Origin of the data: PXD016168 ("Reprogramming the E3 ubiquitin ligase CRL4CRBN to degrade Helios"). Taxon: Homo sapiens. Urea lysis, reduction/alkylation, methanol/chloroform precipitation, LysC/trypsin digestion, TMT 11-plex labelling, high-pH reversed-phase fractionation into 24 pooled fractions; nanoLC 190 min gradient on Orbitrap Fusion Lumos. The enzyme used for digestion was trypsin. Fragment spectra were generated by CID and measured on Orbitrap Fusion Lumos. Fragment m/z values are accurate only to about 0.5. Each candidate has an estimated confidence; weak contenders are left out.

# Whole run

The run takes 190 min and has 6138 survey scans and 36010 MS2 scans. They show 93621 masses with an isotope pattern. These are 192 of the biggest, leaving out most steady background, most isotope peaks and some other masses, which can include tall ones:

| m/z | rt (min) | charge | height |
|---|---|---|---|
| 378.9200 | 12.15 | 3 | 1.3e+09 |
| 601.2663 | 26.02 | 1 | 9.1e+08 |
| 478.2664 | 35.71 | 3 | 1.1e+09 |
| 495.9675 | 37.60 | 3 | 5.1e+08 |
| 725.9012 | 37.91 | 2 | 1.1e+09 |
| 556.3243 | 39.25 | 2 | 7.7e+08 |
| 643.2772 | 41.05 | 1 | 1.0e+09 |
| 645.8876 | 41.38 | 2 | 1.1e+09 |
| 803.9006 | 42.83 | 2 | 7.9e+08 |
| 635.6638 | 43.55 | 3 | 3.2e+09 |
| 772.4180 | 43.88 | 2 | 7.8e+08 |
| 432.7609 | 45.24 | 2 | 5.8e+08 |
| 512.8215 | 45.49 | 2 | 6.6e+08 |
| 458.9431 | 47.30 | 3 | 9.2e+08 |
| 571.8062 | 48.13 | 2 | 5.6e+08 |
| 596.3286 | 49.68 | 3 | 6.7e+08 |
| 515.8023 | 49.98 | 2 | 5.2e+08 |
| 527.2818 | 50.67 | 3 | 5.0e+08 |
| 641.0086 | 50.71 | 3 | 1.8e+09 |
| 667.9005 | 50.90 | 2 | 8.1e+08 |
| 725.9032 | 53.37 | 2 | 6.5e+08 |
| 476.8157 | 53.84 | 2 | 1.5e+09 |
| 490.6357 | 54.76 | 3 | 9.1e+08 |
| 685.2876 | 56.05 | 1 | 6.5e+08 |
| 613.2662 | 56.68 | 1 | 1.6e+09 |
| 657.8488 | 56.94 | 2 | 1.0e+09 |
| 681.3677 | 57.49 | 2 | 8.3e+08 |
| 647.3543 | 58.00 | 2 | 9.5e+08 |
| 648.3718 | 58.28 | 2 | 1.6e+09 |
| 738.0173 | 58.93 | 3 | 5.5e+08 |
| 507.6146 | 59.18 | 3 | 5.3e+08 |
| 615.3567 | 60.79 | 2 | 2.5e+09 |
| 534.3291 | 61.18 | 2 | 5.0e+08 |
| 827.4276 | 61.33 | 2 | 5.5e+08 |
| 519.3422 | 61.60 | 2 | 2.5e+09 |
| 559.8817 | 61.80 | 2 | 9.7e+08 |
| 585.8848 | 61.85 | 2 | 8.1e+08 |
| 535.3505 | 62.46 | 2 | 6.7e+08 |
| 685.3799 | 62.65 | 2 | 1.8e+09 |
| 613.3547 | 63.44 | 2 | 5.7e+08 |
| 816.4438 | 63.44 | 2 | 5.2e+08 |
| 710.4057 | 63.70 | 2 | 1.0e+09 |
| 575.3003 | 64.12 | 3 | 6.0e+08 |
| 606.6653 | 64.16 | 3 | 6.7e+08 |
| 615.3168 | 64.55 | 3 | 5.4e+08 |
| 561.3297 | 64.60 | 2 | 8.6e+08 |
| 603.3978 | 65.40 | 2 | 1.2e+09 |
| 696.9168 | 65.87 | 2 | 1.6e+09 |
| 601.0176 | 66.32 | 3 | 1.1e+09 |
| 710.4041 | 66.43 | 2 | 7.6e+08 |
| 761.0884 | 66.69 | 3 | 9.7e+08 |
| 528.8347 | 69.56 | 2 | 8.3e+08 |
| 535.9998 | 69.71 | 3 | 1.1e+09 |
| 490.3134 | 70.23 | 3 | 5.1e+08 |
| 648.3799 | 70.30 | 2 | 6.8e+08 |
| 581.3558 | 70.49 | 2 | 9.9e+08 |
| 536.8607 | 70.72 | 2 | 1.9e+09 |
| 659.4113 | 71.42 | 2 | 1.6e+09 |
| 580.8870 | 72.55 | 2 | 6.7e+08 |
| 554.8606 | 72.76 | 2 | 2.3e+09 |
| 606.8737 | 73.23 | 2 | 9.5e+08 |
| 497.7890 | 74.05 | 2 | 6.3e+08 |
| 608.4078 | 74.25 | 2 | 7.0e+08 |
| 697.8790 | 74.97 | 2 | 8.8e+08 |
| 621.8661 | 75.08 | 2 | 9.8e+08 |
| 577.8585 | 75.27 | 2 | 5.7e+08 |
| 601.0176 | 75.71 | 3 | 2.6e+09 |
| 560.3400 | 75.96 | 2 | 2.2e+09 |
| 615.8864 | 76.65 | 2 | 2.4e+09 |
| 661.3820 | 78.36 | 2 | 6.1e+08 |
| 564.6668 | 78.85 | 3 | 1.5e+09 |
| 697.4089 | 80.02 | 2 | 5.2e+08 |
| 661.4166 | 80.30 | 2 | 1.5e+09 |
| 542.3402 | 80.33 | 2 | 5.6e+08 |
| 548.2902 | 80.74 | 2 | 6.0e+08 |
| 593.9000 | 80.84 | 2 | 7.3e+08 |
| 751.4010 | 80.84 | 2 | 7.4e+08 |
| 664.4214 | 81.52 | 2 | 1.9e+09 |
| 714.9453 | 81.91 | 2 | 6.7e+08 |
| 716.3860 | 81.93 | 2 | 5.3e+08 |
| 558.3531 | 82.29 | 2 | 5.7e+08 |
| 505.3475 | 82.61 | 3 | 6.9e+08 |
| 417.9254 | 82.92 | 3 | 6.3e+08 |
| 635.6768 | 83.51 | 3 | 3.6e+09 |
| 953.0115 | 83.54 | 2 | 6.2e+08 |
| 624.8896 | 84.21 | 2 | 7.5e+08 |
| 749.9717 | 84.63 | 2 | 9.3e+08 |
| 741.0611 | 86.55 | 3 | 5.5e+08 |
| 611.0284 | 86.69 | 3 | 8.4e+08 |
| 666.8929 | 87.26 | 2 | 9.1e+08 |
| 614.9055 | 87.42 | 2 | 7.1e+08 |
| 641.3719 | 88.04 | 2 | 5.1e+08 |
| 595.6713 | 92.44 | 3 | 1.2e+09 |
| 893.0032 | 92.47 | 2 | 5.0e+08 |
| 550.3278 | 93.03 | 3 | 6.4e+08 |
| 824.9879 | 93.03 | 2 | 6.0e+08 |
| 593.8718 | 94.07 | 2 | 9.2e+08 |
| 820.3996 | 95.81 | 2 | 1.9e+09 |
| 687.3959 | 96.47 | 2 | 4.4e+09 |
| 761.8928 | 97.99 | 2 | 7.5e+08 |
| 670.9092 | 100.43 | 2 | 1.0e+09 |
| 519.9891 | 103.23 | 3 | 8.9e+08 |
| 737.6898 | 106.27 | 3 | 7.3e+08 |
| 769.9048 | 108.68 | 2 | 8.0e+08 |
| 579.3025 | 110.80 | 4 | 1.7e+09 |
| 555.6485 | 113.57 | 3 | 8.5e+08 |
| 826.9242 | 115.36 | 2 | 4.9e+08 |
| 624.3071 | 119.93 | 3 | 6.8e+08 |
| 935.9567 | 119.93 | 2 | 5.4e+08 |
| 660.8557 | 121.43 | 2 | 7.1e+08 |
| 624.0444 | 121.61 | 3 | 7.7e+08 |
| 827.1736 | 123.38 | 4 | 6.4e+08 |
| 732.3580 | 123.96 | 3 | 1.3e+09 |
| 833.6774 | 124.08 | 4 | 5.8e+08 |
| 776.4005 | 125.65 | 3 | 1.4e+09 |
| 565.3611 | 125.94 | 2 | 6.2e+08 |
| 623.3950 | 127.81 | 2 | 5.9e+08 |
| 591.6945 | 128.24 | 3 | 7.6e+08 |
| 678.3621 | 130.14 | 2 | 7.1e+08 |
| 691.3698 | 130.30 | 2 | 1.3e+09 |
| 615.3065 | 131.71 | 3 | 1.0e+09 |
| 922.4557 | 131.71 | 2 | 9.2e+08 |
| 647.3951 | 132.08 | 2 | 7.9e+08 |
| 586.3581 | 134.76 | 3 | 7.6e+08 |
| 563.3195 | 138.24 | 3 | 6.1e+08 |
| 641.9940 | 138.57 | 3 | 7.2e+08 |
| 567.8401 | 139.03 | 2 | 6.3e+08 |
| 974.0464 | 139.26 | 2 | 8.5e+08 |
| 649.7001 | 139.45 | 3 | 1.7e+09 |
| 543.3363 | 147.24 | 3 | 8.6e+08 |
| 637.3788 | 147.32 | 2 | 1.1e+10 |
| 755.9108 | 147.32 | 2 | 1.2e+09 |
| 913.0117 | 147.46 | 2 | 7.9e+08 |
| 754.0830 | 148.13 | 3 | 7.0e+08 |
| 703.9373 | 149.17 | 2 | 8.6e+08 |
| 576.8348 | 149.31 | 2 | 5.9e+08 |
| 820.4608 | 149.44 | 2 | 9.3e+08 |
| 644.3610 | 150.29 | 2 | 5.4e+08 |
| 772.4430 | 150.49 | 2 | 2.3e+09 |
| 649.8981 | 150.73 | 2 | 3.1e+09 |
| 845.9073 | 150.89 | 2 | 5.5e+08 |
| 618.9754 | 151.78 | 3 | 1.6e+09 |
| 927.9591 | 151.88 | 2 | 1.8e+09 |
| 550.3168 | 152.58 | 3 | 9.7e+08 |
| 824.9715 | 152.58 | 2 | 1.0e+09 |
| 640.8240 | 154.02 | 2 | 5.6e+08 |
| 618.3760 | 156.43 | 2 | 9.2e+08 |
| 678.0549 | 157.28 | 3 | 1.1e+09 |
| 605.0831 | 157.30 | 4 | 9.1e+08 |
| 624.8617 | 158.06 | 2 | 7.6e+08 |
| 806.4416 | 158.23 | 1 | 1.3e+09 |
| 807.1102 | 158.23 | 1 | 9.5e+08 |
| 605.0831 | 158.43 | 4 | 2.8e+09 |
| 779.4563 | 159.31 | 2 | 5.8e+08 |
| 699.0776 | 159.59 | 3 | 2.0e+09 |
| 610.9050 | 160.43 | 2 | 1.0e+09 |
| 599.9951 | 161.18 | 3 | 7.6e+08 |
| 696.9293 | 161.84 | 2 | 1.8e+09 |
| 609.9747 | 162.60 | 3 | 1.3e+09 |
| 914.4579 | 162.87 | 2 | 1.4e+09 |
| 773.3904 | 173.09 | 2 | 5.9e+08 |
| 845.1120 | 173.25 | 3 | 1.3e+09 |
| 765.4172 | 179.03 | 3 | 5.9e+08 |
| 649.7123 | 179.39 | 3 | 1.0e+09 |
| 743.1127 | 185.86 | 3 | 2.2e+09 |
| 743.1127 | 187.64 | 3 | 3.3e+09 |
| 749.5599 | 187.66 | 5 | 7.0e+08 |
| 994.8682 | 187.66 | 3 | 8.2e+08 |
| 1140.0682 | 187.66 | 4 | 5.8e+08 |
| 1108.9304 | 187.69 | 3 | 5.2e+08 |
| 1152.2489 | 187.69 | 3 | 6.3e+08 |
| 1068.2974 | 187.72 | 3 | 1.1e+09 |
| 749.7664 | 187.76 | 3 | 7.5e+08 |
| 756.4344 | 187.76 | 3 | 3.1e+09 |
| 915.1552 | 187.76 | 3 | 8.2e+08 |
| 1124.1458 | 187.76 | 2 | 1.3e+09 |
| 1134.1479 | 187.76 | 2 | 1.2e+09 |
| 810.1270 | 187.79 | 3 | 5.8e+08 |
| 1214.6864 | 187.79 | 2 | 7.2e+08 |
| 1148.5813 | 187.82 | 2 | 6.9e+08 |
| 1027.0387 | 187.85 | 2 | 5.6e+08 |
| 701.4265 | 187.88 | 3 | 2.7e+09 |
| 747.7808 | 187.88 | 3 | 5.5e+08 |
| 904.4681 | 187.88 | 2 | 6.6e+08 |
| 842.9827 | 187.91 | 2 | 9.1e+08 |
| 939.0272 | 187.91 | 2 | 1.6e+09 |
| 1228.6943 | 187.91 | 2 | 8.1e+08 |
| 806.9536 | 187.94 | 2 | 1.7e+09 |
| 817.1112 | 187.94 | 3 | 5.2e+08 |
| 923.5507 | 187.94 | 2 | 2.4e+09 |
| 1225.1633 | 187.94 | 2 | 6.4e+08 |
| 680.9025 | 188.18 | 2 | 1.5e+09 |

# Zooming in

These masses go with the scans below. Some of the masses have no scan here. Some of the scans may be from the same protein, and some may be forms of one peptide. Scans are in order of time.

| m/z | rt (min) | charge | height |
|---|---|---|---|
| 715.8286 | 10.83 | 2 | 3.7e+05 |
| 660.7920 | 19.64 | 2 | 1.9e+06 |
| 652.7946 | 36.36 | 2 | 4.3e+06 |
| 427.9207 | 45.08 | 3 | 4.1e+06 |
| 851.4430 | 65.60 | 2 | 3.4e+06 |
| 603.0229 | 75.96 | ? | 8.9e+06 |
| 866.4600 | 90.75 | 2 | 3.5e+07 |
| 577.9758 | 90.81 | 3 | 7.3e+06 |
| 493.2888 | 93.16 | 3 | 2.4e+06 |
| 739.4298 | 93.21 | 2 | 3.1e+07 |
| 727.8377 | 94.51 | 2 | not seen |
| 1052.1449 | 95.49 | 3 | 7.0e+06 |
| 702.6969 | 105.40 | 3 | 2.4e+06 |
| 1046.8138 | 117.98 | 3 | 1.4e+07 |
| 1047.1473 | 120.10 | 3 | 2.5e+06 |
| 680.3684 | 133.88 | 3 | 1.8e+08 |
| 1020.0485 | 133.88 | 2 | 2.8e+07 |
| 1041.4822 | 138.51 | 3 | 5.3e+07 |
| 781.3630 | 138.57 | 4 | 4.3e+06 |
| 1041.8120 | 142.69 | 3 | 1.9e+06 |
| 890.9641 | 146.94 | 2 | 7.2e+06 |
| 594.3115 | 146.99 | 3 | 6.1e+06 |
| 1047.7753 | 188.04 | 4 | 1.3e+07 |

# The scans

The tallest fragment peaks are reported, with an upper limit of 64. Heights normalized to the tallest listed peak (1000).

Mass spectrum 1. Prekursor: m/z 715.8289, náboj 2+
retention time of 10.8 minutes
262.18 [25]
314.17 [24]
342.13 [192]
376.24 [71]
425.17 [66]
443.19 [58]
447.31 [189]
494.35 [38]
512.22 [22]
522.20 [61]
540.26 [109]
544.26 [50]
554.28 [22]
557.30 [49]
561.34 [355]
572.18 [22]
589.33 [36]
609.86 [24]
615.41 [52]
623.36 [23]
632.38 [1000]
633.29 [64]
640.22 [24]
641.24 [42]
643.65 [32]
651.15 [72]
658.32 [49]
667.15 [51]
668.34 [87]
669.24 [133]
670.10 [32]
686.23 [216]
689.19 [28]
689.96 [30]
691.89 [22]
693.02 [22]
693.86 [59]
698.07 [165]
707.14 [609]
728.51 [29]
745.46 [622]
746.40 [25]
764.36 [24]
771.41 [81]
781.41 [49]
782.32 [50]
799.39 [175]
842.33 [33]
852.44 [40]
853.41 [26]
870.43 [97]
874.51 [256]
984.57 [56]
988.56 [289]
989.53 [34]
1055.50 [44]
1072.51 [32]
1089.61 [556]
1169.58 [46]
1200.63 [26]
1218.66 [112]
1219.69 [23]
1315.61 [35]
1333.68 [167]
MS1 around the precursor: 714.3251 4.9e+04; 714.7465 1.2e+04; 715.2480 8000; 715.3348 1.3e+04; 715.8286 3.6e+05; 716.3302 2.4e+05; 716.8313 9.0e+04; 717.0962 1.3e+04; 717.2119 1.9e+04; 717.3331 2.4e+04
Fragment annotation: no ion series assigned
Putative peptide: no reliable match

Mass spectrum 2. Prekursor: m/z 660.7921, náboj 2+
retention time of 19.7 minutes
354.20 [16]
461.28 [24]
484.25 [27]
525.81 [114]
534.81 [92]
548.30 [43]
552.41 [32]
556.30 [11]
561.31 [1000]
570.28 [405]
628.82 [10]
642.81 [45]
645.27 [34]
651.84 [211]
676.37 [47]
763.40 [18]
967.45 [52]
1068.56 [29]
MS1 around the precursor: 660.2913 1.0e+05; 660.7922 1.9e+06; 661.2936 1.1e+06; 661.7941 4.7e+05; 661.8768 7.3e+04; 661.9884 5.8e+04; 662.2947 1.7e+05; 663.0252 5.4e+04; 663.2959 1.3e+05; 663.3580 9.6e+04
Fragment annotation: y3 (354.20), b2 (461.28), y4-17 (484.25), b3 (548.30), y6 (645.27), p-18^2+ (651.84), b4 (676.37), b5 (763.40), b7 (967.45), b8 (1068.56)
Putative peptide: [TMT6plex]-C[Carbamidomethyl]ASQSGM[Oxidation]TAY
P(correct): 98%
From: Calponin-2 (CNN2, Q99439)

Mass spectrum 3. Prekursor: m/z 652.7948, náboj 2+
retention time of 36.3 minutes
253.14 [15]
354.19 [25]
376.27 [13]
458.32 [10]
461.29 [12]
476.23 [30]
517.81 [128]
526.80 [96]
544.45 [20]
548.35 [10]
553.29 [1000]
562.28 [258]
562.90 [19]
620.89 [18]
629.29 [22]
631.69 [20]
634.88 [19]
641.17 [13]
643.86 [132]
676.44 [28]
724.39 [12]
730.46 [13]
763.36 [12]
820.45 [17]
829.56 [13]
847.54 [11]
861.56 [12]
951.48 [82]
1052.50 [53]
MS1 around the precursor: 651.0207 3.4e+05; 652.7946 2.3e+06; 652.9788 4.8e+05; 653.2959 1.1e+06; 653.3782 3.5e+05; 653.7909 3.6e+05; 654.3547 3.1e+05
Compared with scan 2, the neutral mass is about 15.99 Da lighter. The peaks in common include scan 2's b2, b4, b5 and y3. Moved by the same mass: scan 2's b7 to 951.48, b8 to 1052.50, y6 to 629.29.
Fragment annotation: y2 (253.14), y3 (354.19), b2 (461.29), y6 (629.29), p-18^2+ (643.86), b4 (676.44), b5 (763.36), b6 (820.45), b7 (951.48), b8 (1052.50)
Putative peptide: [TMT6plex]-C[Carbamidomethyl]ASQSGMTAY
P(correct): 90%
From: Calponin-2 (CNN2, Q99439)

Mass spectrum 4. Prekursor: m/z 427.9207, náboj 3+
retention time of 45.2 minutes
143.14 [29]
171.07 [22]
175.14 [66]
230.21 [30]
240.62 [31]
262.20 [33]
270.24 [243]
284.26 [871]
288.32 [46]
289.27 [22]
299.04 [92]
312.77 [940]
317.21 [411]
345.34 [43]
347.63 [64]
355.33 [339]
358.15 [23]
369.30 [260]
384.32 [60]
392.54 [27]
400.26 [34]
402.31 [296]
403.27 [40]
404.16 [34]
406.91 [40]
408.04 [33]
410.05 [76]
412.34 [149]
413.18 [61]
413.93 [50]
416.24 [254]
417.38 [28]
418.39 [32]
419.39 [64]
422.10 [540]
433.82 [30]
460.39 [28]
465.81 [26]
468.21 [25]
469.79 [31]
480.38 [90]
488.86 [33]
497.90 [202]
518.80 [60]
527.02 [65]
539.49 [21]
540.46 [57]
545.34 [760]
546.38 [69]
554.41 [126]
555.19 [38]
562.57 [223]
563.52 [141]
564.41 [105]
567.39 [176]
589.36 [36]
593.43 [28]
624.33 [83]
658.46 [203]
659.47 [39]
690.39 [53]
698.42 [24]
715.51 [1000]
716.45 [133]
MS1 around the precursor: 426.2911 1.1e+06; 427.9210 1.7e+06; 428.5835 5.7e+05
Fragment annotation: y1 (175.14), y2-18 (270.24), b3^2+ (284.26), y2 (288.32), b4^2+ (312.77), b1 (317.21), b5^2+ (369.30), a2 (402.31), b2-18 (412.34), y3 (416.24), y3 iso1 (417.38), p-18^3+ (422.10), b6^2+ (433.82), b7^2+ (497.90), y4 (545.34), y4 iso1 (546.38), b8^2+ (554.41), b3 (567.39), b4 (624.33), y5 (658.46), y5 iso1 (659.47), y6 (715.51), y6 iso1 (716.45)
Putative peptide: [TMT6plex]-SLHGLEQLR
P(correct): 99%
From: Serine/threonine-protein kinase 11-interacting protein (STK11IP, Q8N1F8)

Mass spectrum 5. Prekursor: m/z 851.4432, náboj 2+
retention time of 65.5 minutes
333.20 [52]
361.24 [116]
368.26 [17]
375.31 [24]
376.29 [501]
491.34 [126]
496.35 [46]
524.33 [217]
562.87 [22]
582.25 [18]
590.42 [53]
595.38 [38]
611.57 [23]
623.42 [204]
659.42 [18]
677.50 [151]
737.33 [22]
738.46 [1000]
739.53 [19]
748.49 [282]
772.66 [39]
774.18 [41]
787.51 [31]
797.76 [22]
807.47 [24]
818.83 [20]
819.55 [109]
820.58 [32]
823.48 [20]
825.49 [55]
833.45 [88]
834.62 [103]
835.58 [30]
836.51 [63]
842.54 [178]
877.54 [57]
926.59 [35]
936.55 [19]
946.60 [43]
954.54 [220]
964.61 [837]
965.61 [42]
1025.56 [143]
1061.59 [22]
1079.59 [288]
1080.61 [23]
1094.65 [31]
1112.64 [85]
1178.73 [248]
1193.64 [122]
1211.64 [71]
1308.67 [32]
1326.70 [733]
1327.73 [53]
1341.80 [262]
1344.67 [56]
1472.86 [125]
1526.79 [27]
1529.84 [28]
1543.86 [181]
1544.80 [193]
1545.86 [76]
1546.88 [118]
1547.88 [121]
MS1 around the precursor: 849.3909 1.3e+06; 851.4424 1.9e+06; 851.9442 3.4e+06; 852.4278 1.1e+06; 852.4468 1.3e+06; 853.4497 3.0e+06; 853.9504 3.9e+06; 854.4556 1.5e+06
Fragment annotation: a1 (333.20), b1 (361.24), y1 (376.29), y2 (491.34), a2 (496.35), b2 (524.33), y3 (590.42), a3 (595.38), b3 (623.42), y4-18 (659.42), y4 (677.50), b4 (738.46), b4 iso1 (739.53), y5 (748.49), b5-18 (807.47), b5 (825.49), p-18^2+ (842.54), y6 (877.54), a6 (926.59), b6-18 (936.55), y7-18 (946.60), b6 (954.54), y7 (964.61), y7 iso1 (965.61), b7 (1025.56), y8-18 (1061.59), y8 (1079.59), y8 iso1 (1080.61), b8-18 (1094.65), b8 (1112.64), y9 (1178.73), b9-18 (1193.64), b9 (1211.64), b10-18 (1308.67), b10 (1326.70), b10 iso1 (1327.73), y10 (1341.80)
Putative peptide: [TMT6plex]-MYVDSEASVDK[TMT6plex]
P(correct): 99%
From: Delta-1-pyrroline-5-carboxylate synthase (ALDH18A1, P54886)

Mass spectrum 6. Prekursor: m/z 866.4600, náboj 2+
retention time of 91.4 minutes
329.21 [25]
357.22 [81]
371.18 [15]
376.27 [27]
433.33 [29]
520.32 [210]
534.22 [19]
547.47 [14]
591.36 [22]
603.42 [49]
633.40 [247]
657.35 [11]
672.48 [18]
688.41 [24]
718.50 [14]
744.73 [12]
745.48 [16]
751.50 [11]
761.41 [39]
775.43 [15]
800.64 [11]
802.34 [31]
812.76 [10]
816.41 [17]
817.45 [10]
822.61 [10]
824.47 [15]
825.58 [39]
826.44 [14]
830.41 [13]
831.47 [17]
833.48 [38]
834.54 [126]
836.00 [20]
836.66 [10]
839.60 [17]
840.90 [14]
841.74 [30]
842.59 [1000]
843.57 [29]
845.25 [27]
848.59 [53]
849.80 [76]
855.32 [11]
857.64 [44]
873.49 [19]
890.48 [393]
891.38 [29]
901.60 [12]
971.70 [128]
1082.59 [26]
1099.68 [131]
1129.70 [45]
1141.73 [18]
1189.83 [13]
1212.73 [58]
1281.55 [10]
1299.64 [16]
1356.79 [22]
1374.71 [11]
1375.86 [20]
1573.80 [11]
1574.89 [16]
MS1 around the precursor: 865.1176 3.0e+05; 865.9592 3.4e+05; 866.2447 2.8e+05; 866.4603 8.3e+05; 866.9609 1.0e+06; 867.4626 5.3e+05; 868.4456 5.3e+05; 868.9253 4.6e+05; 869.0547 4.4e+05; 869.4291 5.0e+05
Fragment annotation: a3 (329.21), b3 (357.22), y1 (376.27), y2 (433.33), b4 (520.32), b5 (633.40), y10^2+ (688.41), y5 (745.48), b6 (761.41), y6-17 (825.58), y6-17 iso1 (826.44), y6 (842.59), y6 iso1 (843.57), p-18^2+ (857.64), b7 (890.48), b7 iso1 (891.38), y7 (971.70), y8-17 (1082.59), y8 (1099.68), y9 (1212.73), b11 (1299.64), b12 (1356.79)
Putative peptide: [Acetyl]-SNIYIQEPPTNGK[TMT6plex]
P(correct): 99%
From: Spliceosome-associated protein CWC27 homolog (CWC27, Q6UX04)

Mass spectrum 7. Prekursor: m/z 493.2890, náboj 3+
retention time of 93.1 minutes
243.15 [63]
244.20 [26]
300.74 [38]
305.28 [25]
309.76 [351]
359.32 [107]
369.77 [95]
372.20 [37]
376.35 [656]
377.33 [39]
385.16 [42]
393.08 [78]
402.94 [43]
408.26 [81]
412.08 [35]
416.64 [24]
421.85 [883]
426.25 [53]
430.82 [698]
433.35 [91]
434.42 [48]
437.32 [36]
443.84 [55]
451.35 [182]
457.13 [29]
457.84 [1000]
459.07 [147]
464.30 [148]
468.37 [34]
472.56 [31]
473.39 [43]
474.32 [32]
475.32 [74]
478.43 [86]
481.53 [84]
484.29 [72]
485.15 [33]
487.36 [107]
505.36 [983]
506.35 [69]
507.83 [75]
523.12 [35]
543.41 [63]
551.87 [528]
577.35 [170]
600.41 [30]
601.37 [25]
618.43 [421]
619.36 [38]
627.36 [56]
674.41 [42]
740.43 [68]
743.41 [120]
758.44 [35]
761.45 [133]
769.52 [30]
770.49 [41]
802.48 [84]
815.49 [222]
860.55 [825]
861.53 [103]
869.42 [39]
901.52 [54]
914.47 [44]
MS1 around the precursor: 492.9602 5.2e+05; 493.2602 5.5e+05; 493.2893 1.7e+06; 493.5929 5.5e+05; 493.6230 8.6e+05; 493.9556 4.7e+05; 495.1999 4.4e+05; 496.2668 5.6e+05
Fragment annotation: y3^2+ (309.76), y4^2+ or y1-17 (359.32), y1 (376.35), y1 iso1 (377.33), y5^2+ (402.94), b6-18^2+ (421.85), b6^2+ (430.82), b7-18^2+ (478.43), y2 (505.36), y2 iso1 (506.35), b8^2+ (551.87), y3-18 (600.41), y3 (618.43), y3 iso1 (619.36), b4 (674.41), b5-18 (743.41), b5 (761.45), b6 (860.55), b6 iso1 (861.53)
Putative peptide: [TMT6plex]-SEDLSVLEK[TMT6plex]
P(correct): 99%
From: G patch domain-containing protein 11 (GPATCH11, Q8N954)

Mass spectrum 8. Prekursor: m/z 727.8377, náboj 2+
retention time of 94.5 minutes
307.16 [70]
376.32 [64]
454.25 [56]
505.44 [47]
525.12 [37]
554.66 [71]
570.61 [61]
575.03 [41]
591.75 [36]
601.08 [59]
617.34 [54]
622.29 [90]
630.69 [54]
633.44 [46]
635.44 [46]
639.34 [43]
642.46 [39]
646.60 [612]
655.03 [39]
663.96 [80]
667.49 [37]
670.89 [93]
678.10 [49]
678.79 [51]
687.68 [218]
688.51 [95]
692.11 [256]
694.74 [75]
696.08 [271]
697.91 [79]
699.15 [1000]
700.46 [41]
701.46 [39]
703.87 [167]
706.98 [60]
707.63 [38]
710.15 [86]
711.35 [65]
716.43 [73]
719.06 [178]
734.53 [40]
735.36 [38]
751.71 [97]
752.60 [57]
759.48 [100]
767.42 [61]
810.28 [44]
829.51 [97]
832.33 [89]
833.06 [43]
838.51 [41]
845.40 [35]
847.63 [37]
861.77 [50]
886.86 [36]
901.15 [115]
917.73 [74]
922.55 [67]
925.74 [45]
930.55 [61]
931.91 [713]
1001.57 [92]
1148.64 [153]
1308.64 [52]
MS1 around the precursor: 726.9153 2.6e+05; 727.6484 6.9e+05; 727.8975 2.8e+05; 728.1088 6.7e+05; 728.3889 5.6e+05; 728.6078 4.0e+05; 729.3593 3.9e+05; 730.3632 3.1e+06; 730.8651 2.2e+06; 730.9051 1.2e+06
Fragment annotation: no ion series assigned
Putative peptide: unidentified

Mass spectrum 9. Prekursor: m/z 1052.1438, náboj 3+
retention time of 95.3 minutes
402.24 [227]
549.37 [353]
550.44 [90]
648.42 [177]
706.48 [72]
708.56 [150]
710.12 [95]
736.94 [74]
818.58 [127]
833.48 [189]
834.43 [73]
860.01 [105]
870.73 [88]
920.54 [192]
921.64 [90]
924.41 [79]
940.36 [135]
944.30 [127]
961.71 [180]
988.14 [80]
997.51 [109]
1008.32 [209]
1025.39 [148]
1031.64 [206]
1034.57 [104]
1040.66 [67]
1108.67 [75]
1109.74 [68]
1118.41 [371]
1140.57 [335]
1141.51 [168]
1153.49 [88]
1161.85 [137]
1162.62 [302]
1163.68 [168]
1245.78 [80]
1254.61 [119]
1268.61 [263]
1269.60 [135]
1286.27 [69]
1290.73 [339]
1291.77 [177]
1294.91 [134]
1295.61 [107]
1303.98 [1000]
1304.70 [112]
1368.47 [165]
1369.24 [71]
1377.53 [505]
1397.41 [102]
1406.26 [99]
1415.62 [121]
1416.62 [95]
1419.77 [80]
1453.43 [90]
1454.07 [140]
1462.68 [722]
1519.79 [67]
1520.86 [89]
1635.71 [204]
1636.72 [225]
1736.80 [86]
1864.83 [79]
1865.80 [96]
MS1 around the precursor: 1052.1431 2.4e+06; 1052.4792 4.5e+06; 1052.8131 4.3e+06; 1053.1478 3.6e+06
Fragment annotation: y4 (402.24), y5 (549.37), y5 iso1 (550.44), y6 (648.42), b4 (706.48), b10^2+ (708.56), y14^2+ (710.12), b11^2+ (736.94), b12^2+ (818.58), y8 (833.48), y8 iso1 (834.43), b13-18^2+ (860.01), y17^2+ (870.73), y9 (920.54), y9 iso1 (921.64), b6 (940.36), y18^2+ (944.30), b15^2+ (961.71), b16-18^2+ (988.14), y19^2+ (1008.32), y10-17 (1031.64), b18^2+ (1118.41), b8 (1140.57), b8 iso1 (1141.51), b19^2+ (1161.85), y11 (1162.62), y11 iso1 (1163.68), b9 or y24^2+ (1268.61), y13 (1290.73), y13 iso1 (1291.77), b22^2+ (1303.98), b23^2+ (1377.53), b10 (1415.62), b10 iso1 (1416.62), b25-18^2+ (1453.43), y15 (1519.79), b12 (1635.71), b12 iso1 (1636.72), b13 (1736.80), b14 (1864.83), b14 iso1 (1865.80)
Putative peptide: [TMT6plex]-C[Carbamidomethyl]DNSSM[Oxidation]SLQM[Oxidation]GYTQGANQSGQVFGLGR
P(correct): 99%
From: Calponin-2 (CNN2, Q99439)

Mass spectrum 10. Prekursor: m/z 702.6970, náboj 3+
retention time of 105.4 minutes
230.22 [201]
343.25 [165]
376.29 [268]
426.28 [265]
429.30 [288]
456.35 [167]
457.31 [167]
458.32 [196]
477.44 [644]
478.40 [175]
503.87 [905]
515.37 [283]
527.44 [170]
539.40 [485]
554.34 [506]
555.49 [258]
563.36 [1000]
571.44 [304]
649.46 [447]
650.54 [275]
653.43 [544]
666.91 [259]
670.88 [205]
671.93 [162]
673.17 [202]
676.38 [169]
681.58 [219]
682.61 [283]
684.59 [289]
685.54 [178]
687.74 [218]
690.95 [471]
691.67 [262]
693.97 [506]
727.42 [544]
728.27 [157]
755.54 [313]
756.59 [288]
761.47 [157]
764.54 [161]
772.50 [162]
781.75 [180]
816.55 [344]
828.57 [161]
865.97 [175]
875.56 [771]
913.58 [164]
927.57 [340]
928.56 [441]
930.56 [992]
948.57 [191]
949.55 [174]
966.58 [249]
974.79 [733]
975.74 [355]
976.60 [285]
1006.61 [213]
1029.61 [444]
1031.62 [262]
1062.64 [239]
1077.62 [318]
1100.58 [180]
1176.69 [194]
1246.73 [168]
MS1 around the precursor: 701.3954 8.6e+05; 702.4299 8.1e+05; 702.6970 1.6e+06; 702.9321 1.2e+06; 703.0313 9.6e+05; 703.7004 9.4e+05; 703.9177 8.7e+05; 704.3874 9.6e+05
Fragment annotation: y3 (426.28), y8^2+ or y13^3+ (515.37), b8^2+ (539.40), y4 (554.34), b3 (563.36), y5 (653.43), b11^2+ (727.42), b5 (761.47), y13^2+ (772.50), y6 (816.55), b6 (875.56), y7 (930.56), b15^2+ (966.58), b7 (1006.61), y8 (1029.61), b8 (1077.62), y9 (1100.58), b9 (1176.69)
Putative peptide: [TMT6plex]-SFVPTNMAVNYVQHNR
P(correct): 99%
From: Splicing factor C9orf78 (C9orf78, Q9NZ63)

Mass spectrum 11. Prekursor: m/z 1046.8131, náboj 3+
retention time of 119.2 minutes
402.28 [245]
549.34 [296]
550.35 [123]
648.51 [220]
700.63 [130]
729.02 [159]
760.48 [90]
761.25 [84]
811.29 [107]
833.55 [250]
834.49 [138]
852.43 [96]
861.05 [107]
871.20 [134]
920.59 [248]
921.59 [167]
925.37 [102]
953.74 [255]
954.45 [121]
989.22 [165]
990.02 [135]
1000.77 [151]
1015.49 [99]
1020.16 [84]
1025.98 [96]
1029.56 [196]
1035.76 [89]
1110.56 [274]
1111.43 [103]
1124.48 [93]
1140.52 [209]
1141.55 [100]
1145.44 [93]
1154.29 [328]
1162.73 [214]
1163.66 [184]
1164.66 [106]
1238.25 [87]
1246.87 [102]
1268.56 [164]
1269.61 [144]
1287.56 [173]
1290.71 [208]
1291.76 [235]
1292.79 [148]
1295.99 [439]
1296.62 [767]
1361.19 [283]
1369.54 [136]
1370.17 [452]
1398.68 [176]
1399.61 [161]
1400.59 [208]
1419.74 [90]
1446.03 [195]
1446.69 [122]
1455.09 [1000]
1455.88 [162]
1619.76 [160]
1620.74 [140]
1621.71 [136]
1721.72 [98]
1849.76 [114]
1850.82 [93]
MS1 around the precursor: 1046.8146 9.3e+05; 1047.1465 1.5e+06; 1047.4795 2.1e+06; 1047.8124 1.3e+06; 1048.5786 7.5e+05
Compared with scan 9, the neutral mass is about 15.99 Da lighter. Shared peaks include that scan's b8, y4, y5, y6, y8, y9, y11 and y13. Moved by the same mass, divided by the ion's charge: that scan's b11^2+ to 729.02, b12 to 1619.76, b15^2+ to 953.74, b22^2+ to 1295.99.
Fragment annotation: y4 (402.28), y5 (549.34), y5 iso1 (550.35), y6 (648.51), b11^2+ (729.02), y15^2+ (760.48), y8 (833.55), y8 iso1 (834.49), b13^2+ (861.05), y9 (920.59), y9 iso1 (921.59), b15^2+ (953.74), b16^2+ (989.22), b8 (1140.52), b8 iso1 (1141.55), y11 (1162.73), y11 iso1 (1163.66), b9 (1268.56), b9 iso1 (1269.61), y13 (1290.71), b22^2+ (1295.99), b12 (1619.76), b12 iso1 (1620.74)
Putative peptide: [TMT6plex]-C[Carbamidomethyl]DNSSM[Oxidation]SLQMGYTQGANQSGQVFGLGR
P(correct): 80%
Could also be: [TMT6plex]-C[Carbamidomethyl]DNSSMSLQM[Oxidation]GYTQGANQSGQVFGLGR, 10%
Same sequence; the site is what is uncertain.
From: Calponin-2 (CNN2, Q99439)

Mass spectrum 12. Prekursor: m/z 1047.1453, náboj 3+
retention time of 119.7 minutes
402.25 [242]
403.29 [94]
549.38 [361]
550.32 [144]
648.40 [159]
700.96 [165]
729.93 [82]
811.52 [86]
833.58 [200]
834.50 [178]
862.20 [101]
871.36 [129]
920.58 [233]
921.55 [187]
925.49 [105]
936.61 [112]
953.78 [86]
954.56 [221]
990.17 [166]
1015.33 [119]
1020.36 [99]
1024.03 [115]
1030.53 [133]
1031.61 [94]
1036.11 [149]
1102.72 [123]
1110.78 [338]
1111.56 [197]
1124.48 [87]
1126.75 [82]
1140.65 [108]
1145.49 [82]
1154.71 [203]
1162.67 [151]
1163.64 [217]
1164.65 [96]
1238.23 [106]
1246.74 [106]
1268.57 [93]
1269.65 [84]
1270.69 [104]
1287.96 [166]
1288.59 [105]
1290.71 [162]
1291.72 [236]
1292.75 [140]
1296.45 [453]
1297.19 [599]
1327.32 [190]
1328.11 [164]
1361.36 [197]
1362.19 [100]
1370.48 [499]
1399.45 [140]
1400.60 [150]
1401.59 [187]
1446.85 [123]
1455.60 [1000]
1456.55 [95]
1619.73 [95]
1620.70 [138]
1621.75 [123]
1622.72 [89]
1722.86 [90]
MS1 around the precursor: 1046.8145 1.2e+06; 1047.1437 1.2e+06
Fragment annotation: y4 (402.25), y4 iso1 (403.29), y5 (549.38), y5 iso1 (550.32), y6 (648.40), y14-18^2+ or b10^2+ (700.96), y8 (833.58), y9 (920.58), b14^2+ (925.49), b18^2+ (1110.78), b8-17 (1124.48), y11 (1162.67), b21^2+ (1246.74), y13 (1290.71), b22^2+ (1296.45), b10 (1400.60), b12 (1620.70), b12 iso1 (1621.75), y17-17 (1722.86)
Putative peptide: [TMT6plex]-C[Carbamidomethyl]DN[Deamidated]SSM[Oxidation]SLQMGYTQGANQSGQVFGLGR
P(correct): 30%
Could also be: [TMT6plex]-C[Carbamidomethyl]DNSSM[Oxidation]SLQMGYTQ[Deamidated]GANQSGQVFGLGR, 30%; [TMT6plex]-C[Carbamidomethyl]DNSSM[Oxidation]SLQ[Deamidated]MGYTQGANQSGQVFGLGR, 15%; [TMT6plex]-C[Carbamidomethyl]DNSSM[Oxidation]SLQMGYTQGANQSGQVFGLGR at M+1, 5%
From: Calponin-2 (CNN2, Q99439), if the peptide is right

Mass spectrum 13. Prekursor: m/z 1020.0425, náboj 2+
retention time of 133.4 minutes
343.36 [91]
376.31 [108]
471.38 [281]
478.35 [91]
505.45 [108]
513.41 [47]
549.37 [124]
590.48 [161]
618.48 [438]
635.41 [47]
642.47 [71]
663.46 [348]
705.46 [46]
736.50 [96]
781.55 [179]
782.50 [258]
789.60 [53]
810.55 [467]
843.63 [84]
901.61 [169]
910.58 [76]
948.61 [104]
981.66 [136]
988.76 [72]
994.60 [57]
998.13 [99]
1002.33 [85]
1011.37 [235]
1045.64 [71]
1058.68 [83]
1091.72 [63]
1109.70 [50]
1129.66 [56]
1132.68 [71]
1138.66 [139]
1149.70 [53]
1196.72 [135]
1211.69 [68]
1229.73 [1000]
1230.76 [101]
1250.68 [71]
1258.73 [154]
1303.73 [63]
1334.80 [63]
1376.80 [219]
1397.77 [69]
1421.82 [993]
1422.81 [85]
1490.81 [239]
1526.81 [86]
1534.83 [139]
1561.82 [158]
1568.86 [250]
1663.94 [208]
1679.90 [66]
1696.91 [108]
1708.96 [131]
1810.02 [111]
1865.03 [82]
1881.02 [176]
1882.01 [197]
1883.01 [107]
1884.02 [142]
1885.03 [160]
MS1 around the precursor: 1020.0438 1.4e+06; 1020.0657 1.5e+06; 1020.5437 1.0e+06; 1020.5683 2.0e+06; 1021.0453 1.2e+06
Fragment annotation: b2 (478.35), b3 (549.37), y6 (618.48), a4 (635.41), b4 (663.46), y7 (705.46), y16^2+ (781.55), a5 (782.50), b5 (810.55), y9 (901.61), y10 (988.76), b7 (994.60), p-18^2+ (1011.37), y11 (1045.64), y12 (1132.68), b9 (1138.66), y13-18 (1211.69), y13 (1229.73), y13 iso1 (1230.76), b11 (1334.80), y14 (1376.80), b12 (1421.82), b12 iso1 (1422.81), y15 (1490.81), y16 (1561.82), b15-17 (1663.94), y17 (1708.96), b17 (1865.03)
Putative peptide: [TMT6plex]-TFANFPSGSPVSASTLAR
P(correct): 99%
From: E3 ubiquitin-protein ligase XIAP (XIAP, P98170)

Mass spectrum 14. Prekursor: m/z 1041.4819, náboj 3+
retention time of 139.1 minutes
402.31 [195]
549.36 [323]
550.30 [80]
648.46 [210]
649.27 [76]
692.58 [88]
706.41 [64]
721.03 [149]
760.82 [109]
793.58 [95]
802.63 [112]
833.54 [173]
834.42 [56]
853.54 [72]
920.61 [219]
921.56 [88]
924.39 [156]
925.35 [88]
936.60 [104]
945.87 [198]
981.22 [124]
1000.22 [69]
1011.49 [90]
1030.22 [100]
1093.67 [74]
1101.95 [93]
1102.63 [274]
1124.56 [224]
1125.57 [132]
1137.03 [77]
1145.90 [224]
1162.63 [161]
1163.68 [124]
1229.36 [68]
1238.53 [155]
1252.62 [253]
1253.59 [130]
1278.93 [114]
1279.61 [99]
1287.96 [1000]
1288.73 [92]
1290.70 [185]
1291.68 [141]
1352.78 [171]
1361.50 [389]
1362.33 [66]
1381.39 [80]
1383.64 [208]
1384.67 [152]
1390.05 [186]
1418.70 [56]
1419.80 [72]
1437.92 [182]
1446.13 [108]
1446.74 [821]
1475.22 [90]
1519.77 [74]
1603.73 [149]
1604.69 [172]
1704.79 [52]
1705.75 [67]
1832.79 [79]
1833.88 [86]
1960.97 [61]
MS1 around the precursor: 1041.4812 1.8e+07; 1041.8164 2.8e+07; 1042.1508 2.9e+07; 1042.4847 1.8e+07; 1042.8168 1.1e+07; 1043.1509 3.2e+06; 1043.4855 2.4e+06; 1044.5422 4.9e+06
Compared with scan 9, this peptide measures about 31.99 Da lighter. Shared peaks include scan 9's y4, y5, y6, y8, y9, y11, y13 and y15. Shifted by that mass, divided by the ion's charge: scan 9's b10 to 1383.64, b11^2+ to 721.03, b12 to 1603.73, b12^2+ to 802.63, b13 to 1704.79.
Fragment annotation: y4 (402.31), y5 (549.36), y5 iso1 (550.30), y6 (648.46), y6 iso1 (649.27), b4 (706.41), b11^2+ (721.03), y15^2+ (760.82), b12^2+ (802.63), y8 (833.54), y8 iso1 (834.42), y9 (920.61), y9 iso1 (921.56), b6 (924.39), b6 iso1 (925.35), b15^2+ (945.87), b16^2+ (981.22), y19^2+ (1000.22), b7 (1011.49), b18^2+ (1101.95), b8 (1124.56), b8 iso1 (1125.57), b19^2+ (1145.90), y11 (1162.63), y11 iso1 (1163.68), b21-18^2+ (1229.36), b21^2+ (1238.53), b9 or y24^2+ (1252.62), b22^2+ (1287.96), y13 (1290.70), y13 iso1 (1291.68), b23^2+ (1361.50), b10 (1383.64), b10 iso1 (1384.67), b24^2+ (1390.05), y14 (1418.70), b25^2+ (1446.13), y15 (1519.77), b12 (1603.73), b12 iso1 (1604.69), b13 (1704.79), b13 iso1 (1705.75), b14 (1832.79), b14 iso1 (1833.88), b16 (1960.97)
Putative peptide: [TMT6plex]-C[Carbamidomethyl]DNSSMSLQMGYTQGANQSGQVFGLGR
P(correct): 99%
From: Calponin-2 (CNN2, Q99439)

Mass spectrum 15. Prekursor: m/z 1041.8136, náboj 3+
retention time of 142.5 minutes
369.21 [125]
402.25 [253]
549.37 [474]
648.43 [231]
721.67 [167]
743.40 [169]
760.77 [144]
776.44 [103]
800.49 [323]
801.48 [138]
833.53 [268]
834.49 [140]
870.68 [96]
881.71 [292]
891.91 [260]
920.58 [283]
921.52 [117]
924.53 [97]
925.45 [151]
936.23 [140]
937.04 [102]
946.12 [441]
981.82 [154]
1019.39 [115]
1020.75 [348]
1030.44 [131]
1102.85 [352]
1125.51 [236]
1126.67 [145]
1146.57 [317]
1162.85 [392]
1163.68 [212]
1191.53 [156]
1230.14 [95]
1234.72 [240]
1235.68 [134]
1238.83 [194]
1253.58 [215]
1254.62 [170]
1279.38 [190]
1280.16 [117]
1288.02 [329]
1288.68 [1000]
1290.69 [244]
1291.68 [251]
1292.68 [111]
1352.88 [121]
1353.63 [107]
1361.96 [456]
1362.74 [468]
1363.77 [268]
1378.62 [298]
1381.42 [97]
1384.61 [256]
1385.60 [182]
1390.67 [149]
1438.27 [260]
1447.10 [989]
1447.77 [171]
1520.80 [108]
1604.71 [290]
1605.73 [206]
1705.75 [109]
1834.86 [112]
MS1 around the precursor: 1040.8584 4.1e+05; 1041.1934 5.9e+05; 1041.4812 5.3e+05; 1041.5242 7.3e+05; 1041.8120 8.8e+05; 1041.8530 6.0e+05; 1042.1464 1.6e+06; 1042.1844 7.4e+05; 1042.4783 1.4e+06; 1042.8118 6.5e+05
Against scan 14, this peptide measures about 1.00 Da heavier. Recurring here: scan 14's y4, y5, y6, y8, y9, y11, y13 and y15^2+.
Fragment annotation: y4 (402.25), y5 (549.37), y6 (648.43), y15^2+ (760.77), y7 (776.44), y8 (833.53), y8 iso1 (834.49), y17^2+ (870.68), y9 (920.58), y9 iso1 (921.52), b6 (925.45), y18^2+ (936.23), b15^2+ (946.12), b16^2+ (981.82), b18^2+ (1102.85), b8 (1125.51), b8 iso1 (1126.67), y11 (1162.85), y11 iso1 (1163.68), b21^2+ (1238.83), b9 (1253.58), b9 iso1 (1254.62), b22^2+ (1288.02), y13 (1290.69), b23-18^2+ (1352.88), b23^2+ (1361.96), b10 (1384.61), b10 iso1 (1385.60), b25^2+ (1447.10), b12 (1604.71), b12 iso1 (1605.73), b13 (1705.75)
Putative peptide: [TMT6plex]-C[Carbamidomethyl]DN[Deamidated]SSMSLQMGYTQGANQSGQVFGLGR
P(correct): 75%
Could also be: [TMT6plex]-C[Carbamidomethyl]DNSSMSLQ[Deamidated]MGYTQGANQSGQVFGLGR, 10%
Same sequence; the site is what is uncertain.
From: Calponin-2 (CNN2, Q99439)

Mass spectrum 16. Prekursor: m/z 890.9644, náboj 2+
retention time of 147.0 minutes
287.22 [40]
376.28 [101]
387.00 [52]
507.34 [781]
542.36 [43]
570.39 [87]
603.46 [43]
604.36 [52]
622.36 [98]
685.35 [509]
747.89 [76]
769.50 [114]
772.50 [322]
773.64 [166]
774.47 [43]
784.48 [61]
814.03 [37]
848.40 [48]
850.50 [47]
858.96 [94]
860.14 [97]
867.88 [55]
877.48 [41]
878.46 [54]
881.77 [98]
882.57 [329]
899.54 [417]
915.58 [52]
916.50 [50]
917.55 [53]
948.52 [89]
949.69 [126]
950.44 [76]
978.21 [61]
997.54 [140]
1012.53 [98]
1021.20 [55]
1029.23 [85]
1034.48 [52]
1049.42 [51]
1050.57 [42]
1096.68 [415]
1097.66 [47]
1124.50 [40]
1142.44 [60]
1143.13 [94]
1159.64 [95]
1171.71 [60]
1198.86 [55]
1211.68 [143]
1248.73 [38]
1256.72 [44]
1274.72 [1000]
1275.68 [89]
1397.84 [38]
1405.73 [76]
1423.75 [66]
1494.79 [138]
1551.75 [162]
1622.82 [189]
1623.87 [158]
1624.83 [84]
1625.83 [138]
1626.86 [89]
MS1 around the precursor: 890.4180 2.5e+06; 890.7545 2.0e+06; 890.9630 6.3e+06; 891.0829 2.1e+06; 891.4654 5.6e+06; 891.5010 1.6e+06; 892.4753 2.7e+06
Fragment annotation: b1 (287.22), y1 (376.28), y2 (507.34), a4 (542.36), b4 (570.39), y3-18 (604.36), y3 (622.36), b5 (685.35), y11^2+ (747.89), y4 (769.50), b6 (784.48), p-18^2+ (881.77), y5 (882.57), b7 (899.54), y6 (997.54), b8 (1012.53), y7 (1096.68), y7 iso1 (1097.66), b9 (1159.64), y8 (1211.68), b10-18 (1256.72), b10 (1274.72), b10 iso1 (1275.68), y10 (1397.84), b11 (1405.73), y11 (1494.79)
Putative peptide: [TMT6plex]-GPGEDVDLFDMK[TMT6plex]
P(correct): 99%
From: Centromere protein N (CENPN, Q96H22)

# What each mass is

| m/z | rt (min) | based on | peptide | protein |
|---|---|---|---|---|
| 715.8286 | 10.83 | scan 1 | no label | - |
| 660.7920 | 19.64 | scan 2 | [TMT6plex]-C[Carbamidomethyl]ASQSGM[Oxidation]TAY | CNN2 |
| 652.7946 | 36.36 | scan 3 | [TMT6plex]-C[Carbamidomethyl]ASQSGMTAY | CNN2 |
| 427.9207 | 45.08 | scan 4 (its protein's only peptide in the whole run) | [TMT6plex]-SLHGLEQLR | STK11IP (rests on one peptide) |
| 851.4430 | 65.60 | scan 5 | [TMT6plex]-MYVDSEASVDK[TMT6plex] | ALDH18A1 |
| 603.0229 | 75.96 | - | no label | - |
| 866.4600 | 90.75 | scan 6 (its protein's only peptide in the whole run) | [Acetyl]-SNIYIQEPPTNGK[TMT6plex] | CWC27 (rests on one peptide) |
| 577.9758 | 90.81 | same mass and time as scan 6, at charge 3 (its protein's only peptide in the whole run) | [Acetyl]-SNIYIQEPPTNGK[TMT6plex] | CWC27 (rests on one peptide) |
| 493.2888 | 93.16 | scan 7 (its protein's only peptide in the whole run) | [TMT6plex]-SEDLSVLEK[TMT6plex] | GPATCH11 (rests on one peptide) |
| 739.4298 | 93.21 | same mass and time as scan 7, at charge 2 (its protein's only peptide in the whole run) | [TMT6plex]-SEDLSVLEK[TMT6plex] | GPATCH11 (rests on one peptide) |
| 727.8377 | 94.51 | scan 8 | no label | - |
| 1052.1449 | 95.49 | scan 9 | [TMT6plex]-C[Carbamidomethyl]DNSSM[Oxidation]SLQM[Oxidation]GYTQGANQSGQVFGLGR | CNN2 |
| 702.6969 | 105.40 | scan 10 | [TMT6plex]-SFVPTNMAVNYVQHNR | C9orf78 |
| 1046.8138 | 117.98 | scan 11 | [TMT6plex]-C[Carbamidomethyl]DNSSM[Oxidation]SLQMGYTQGANQSGQVFGLGR (site uncertain) | CNN2 |
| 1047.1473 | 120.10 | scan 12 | [TMT6plex]-C[Carbamidomethyl]DN[Deamidated]SSM[Oxidation]SLQMGYTQGANQSGQVFGLGR (only a guess) | CNN2, if the peptide is right |
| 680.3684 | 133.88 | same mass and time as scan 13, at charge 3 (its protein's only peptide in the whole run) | [TMT6plex]-TFANFPSGSPVSASTLAR | XIAP (rests on one peptide) |
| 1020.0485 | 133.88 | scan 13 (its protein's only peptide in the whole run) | [TMT6plex]-TFANFPSGSPVSASTLAR | XIAP (rests on one peptide) |
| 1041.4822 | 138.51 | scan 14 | [TMT6plex]-C[Carbamidomethyl]DNSSMSLQMGYTQGANQSGQVFGLGR | CNN2 |
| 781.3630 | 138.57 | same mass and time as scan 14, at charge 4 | [TMT6plex]-C[Carbamidomethyl]DNSSMSLQMGYTQGANQSGQVFGLGR | CNN2 |
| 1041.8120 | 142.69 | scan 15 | [TMT6plex]-C[Carbamidomethyl]DN[Deamidated]SSMSLQMGYTQGANQSGQVFGLGR (site uncertain) | CNN2 |
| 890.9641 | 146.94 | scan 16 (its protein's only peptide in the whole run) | [TMT6plex]-GPGEDVDLFDMK[TMT6plex] | CENPN (rests on one peptide) |
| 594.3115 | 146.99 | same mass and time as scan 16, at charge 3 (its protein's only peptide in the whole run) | [TMT6plex]-GPGEDVDLFDMK[TMT6plex] | CENPN (rests on one peptide) |
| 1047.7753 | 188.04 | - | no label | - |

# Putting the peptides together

- Scans 2, 3, 9, 11, 14 and 15: 2 peptides of Calponin-2 (CNN2, Q99439). These scans cover residues 175-184 and 240-266 of its 309 residues. Scan 12 may belong here too.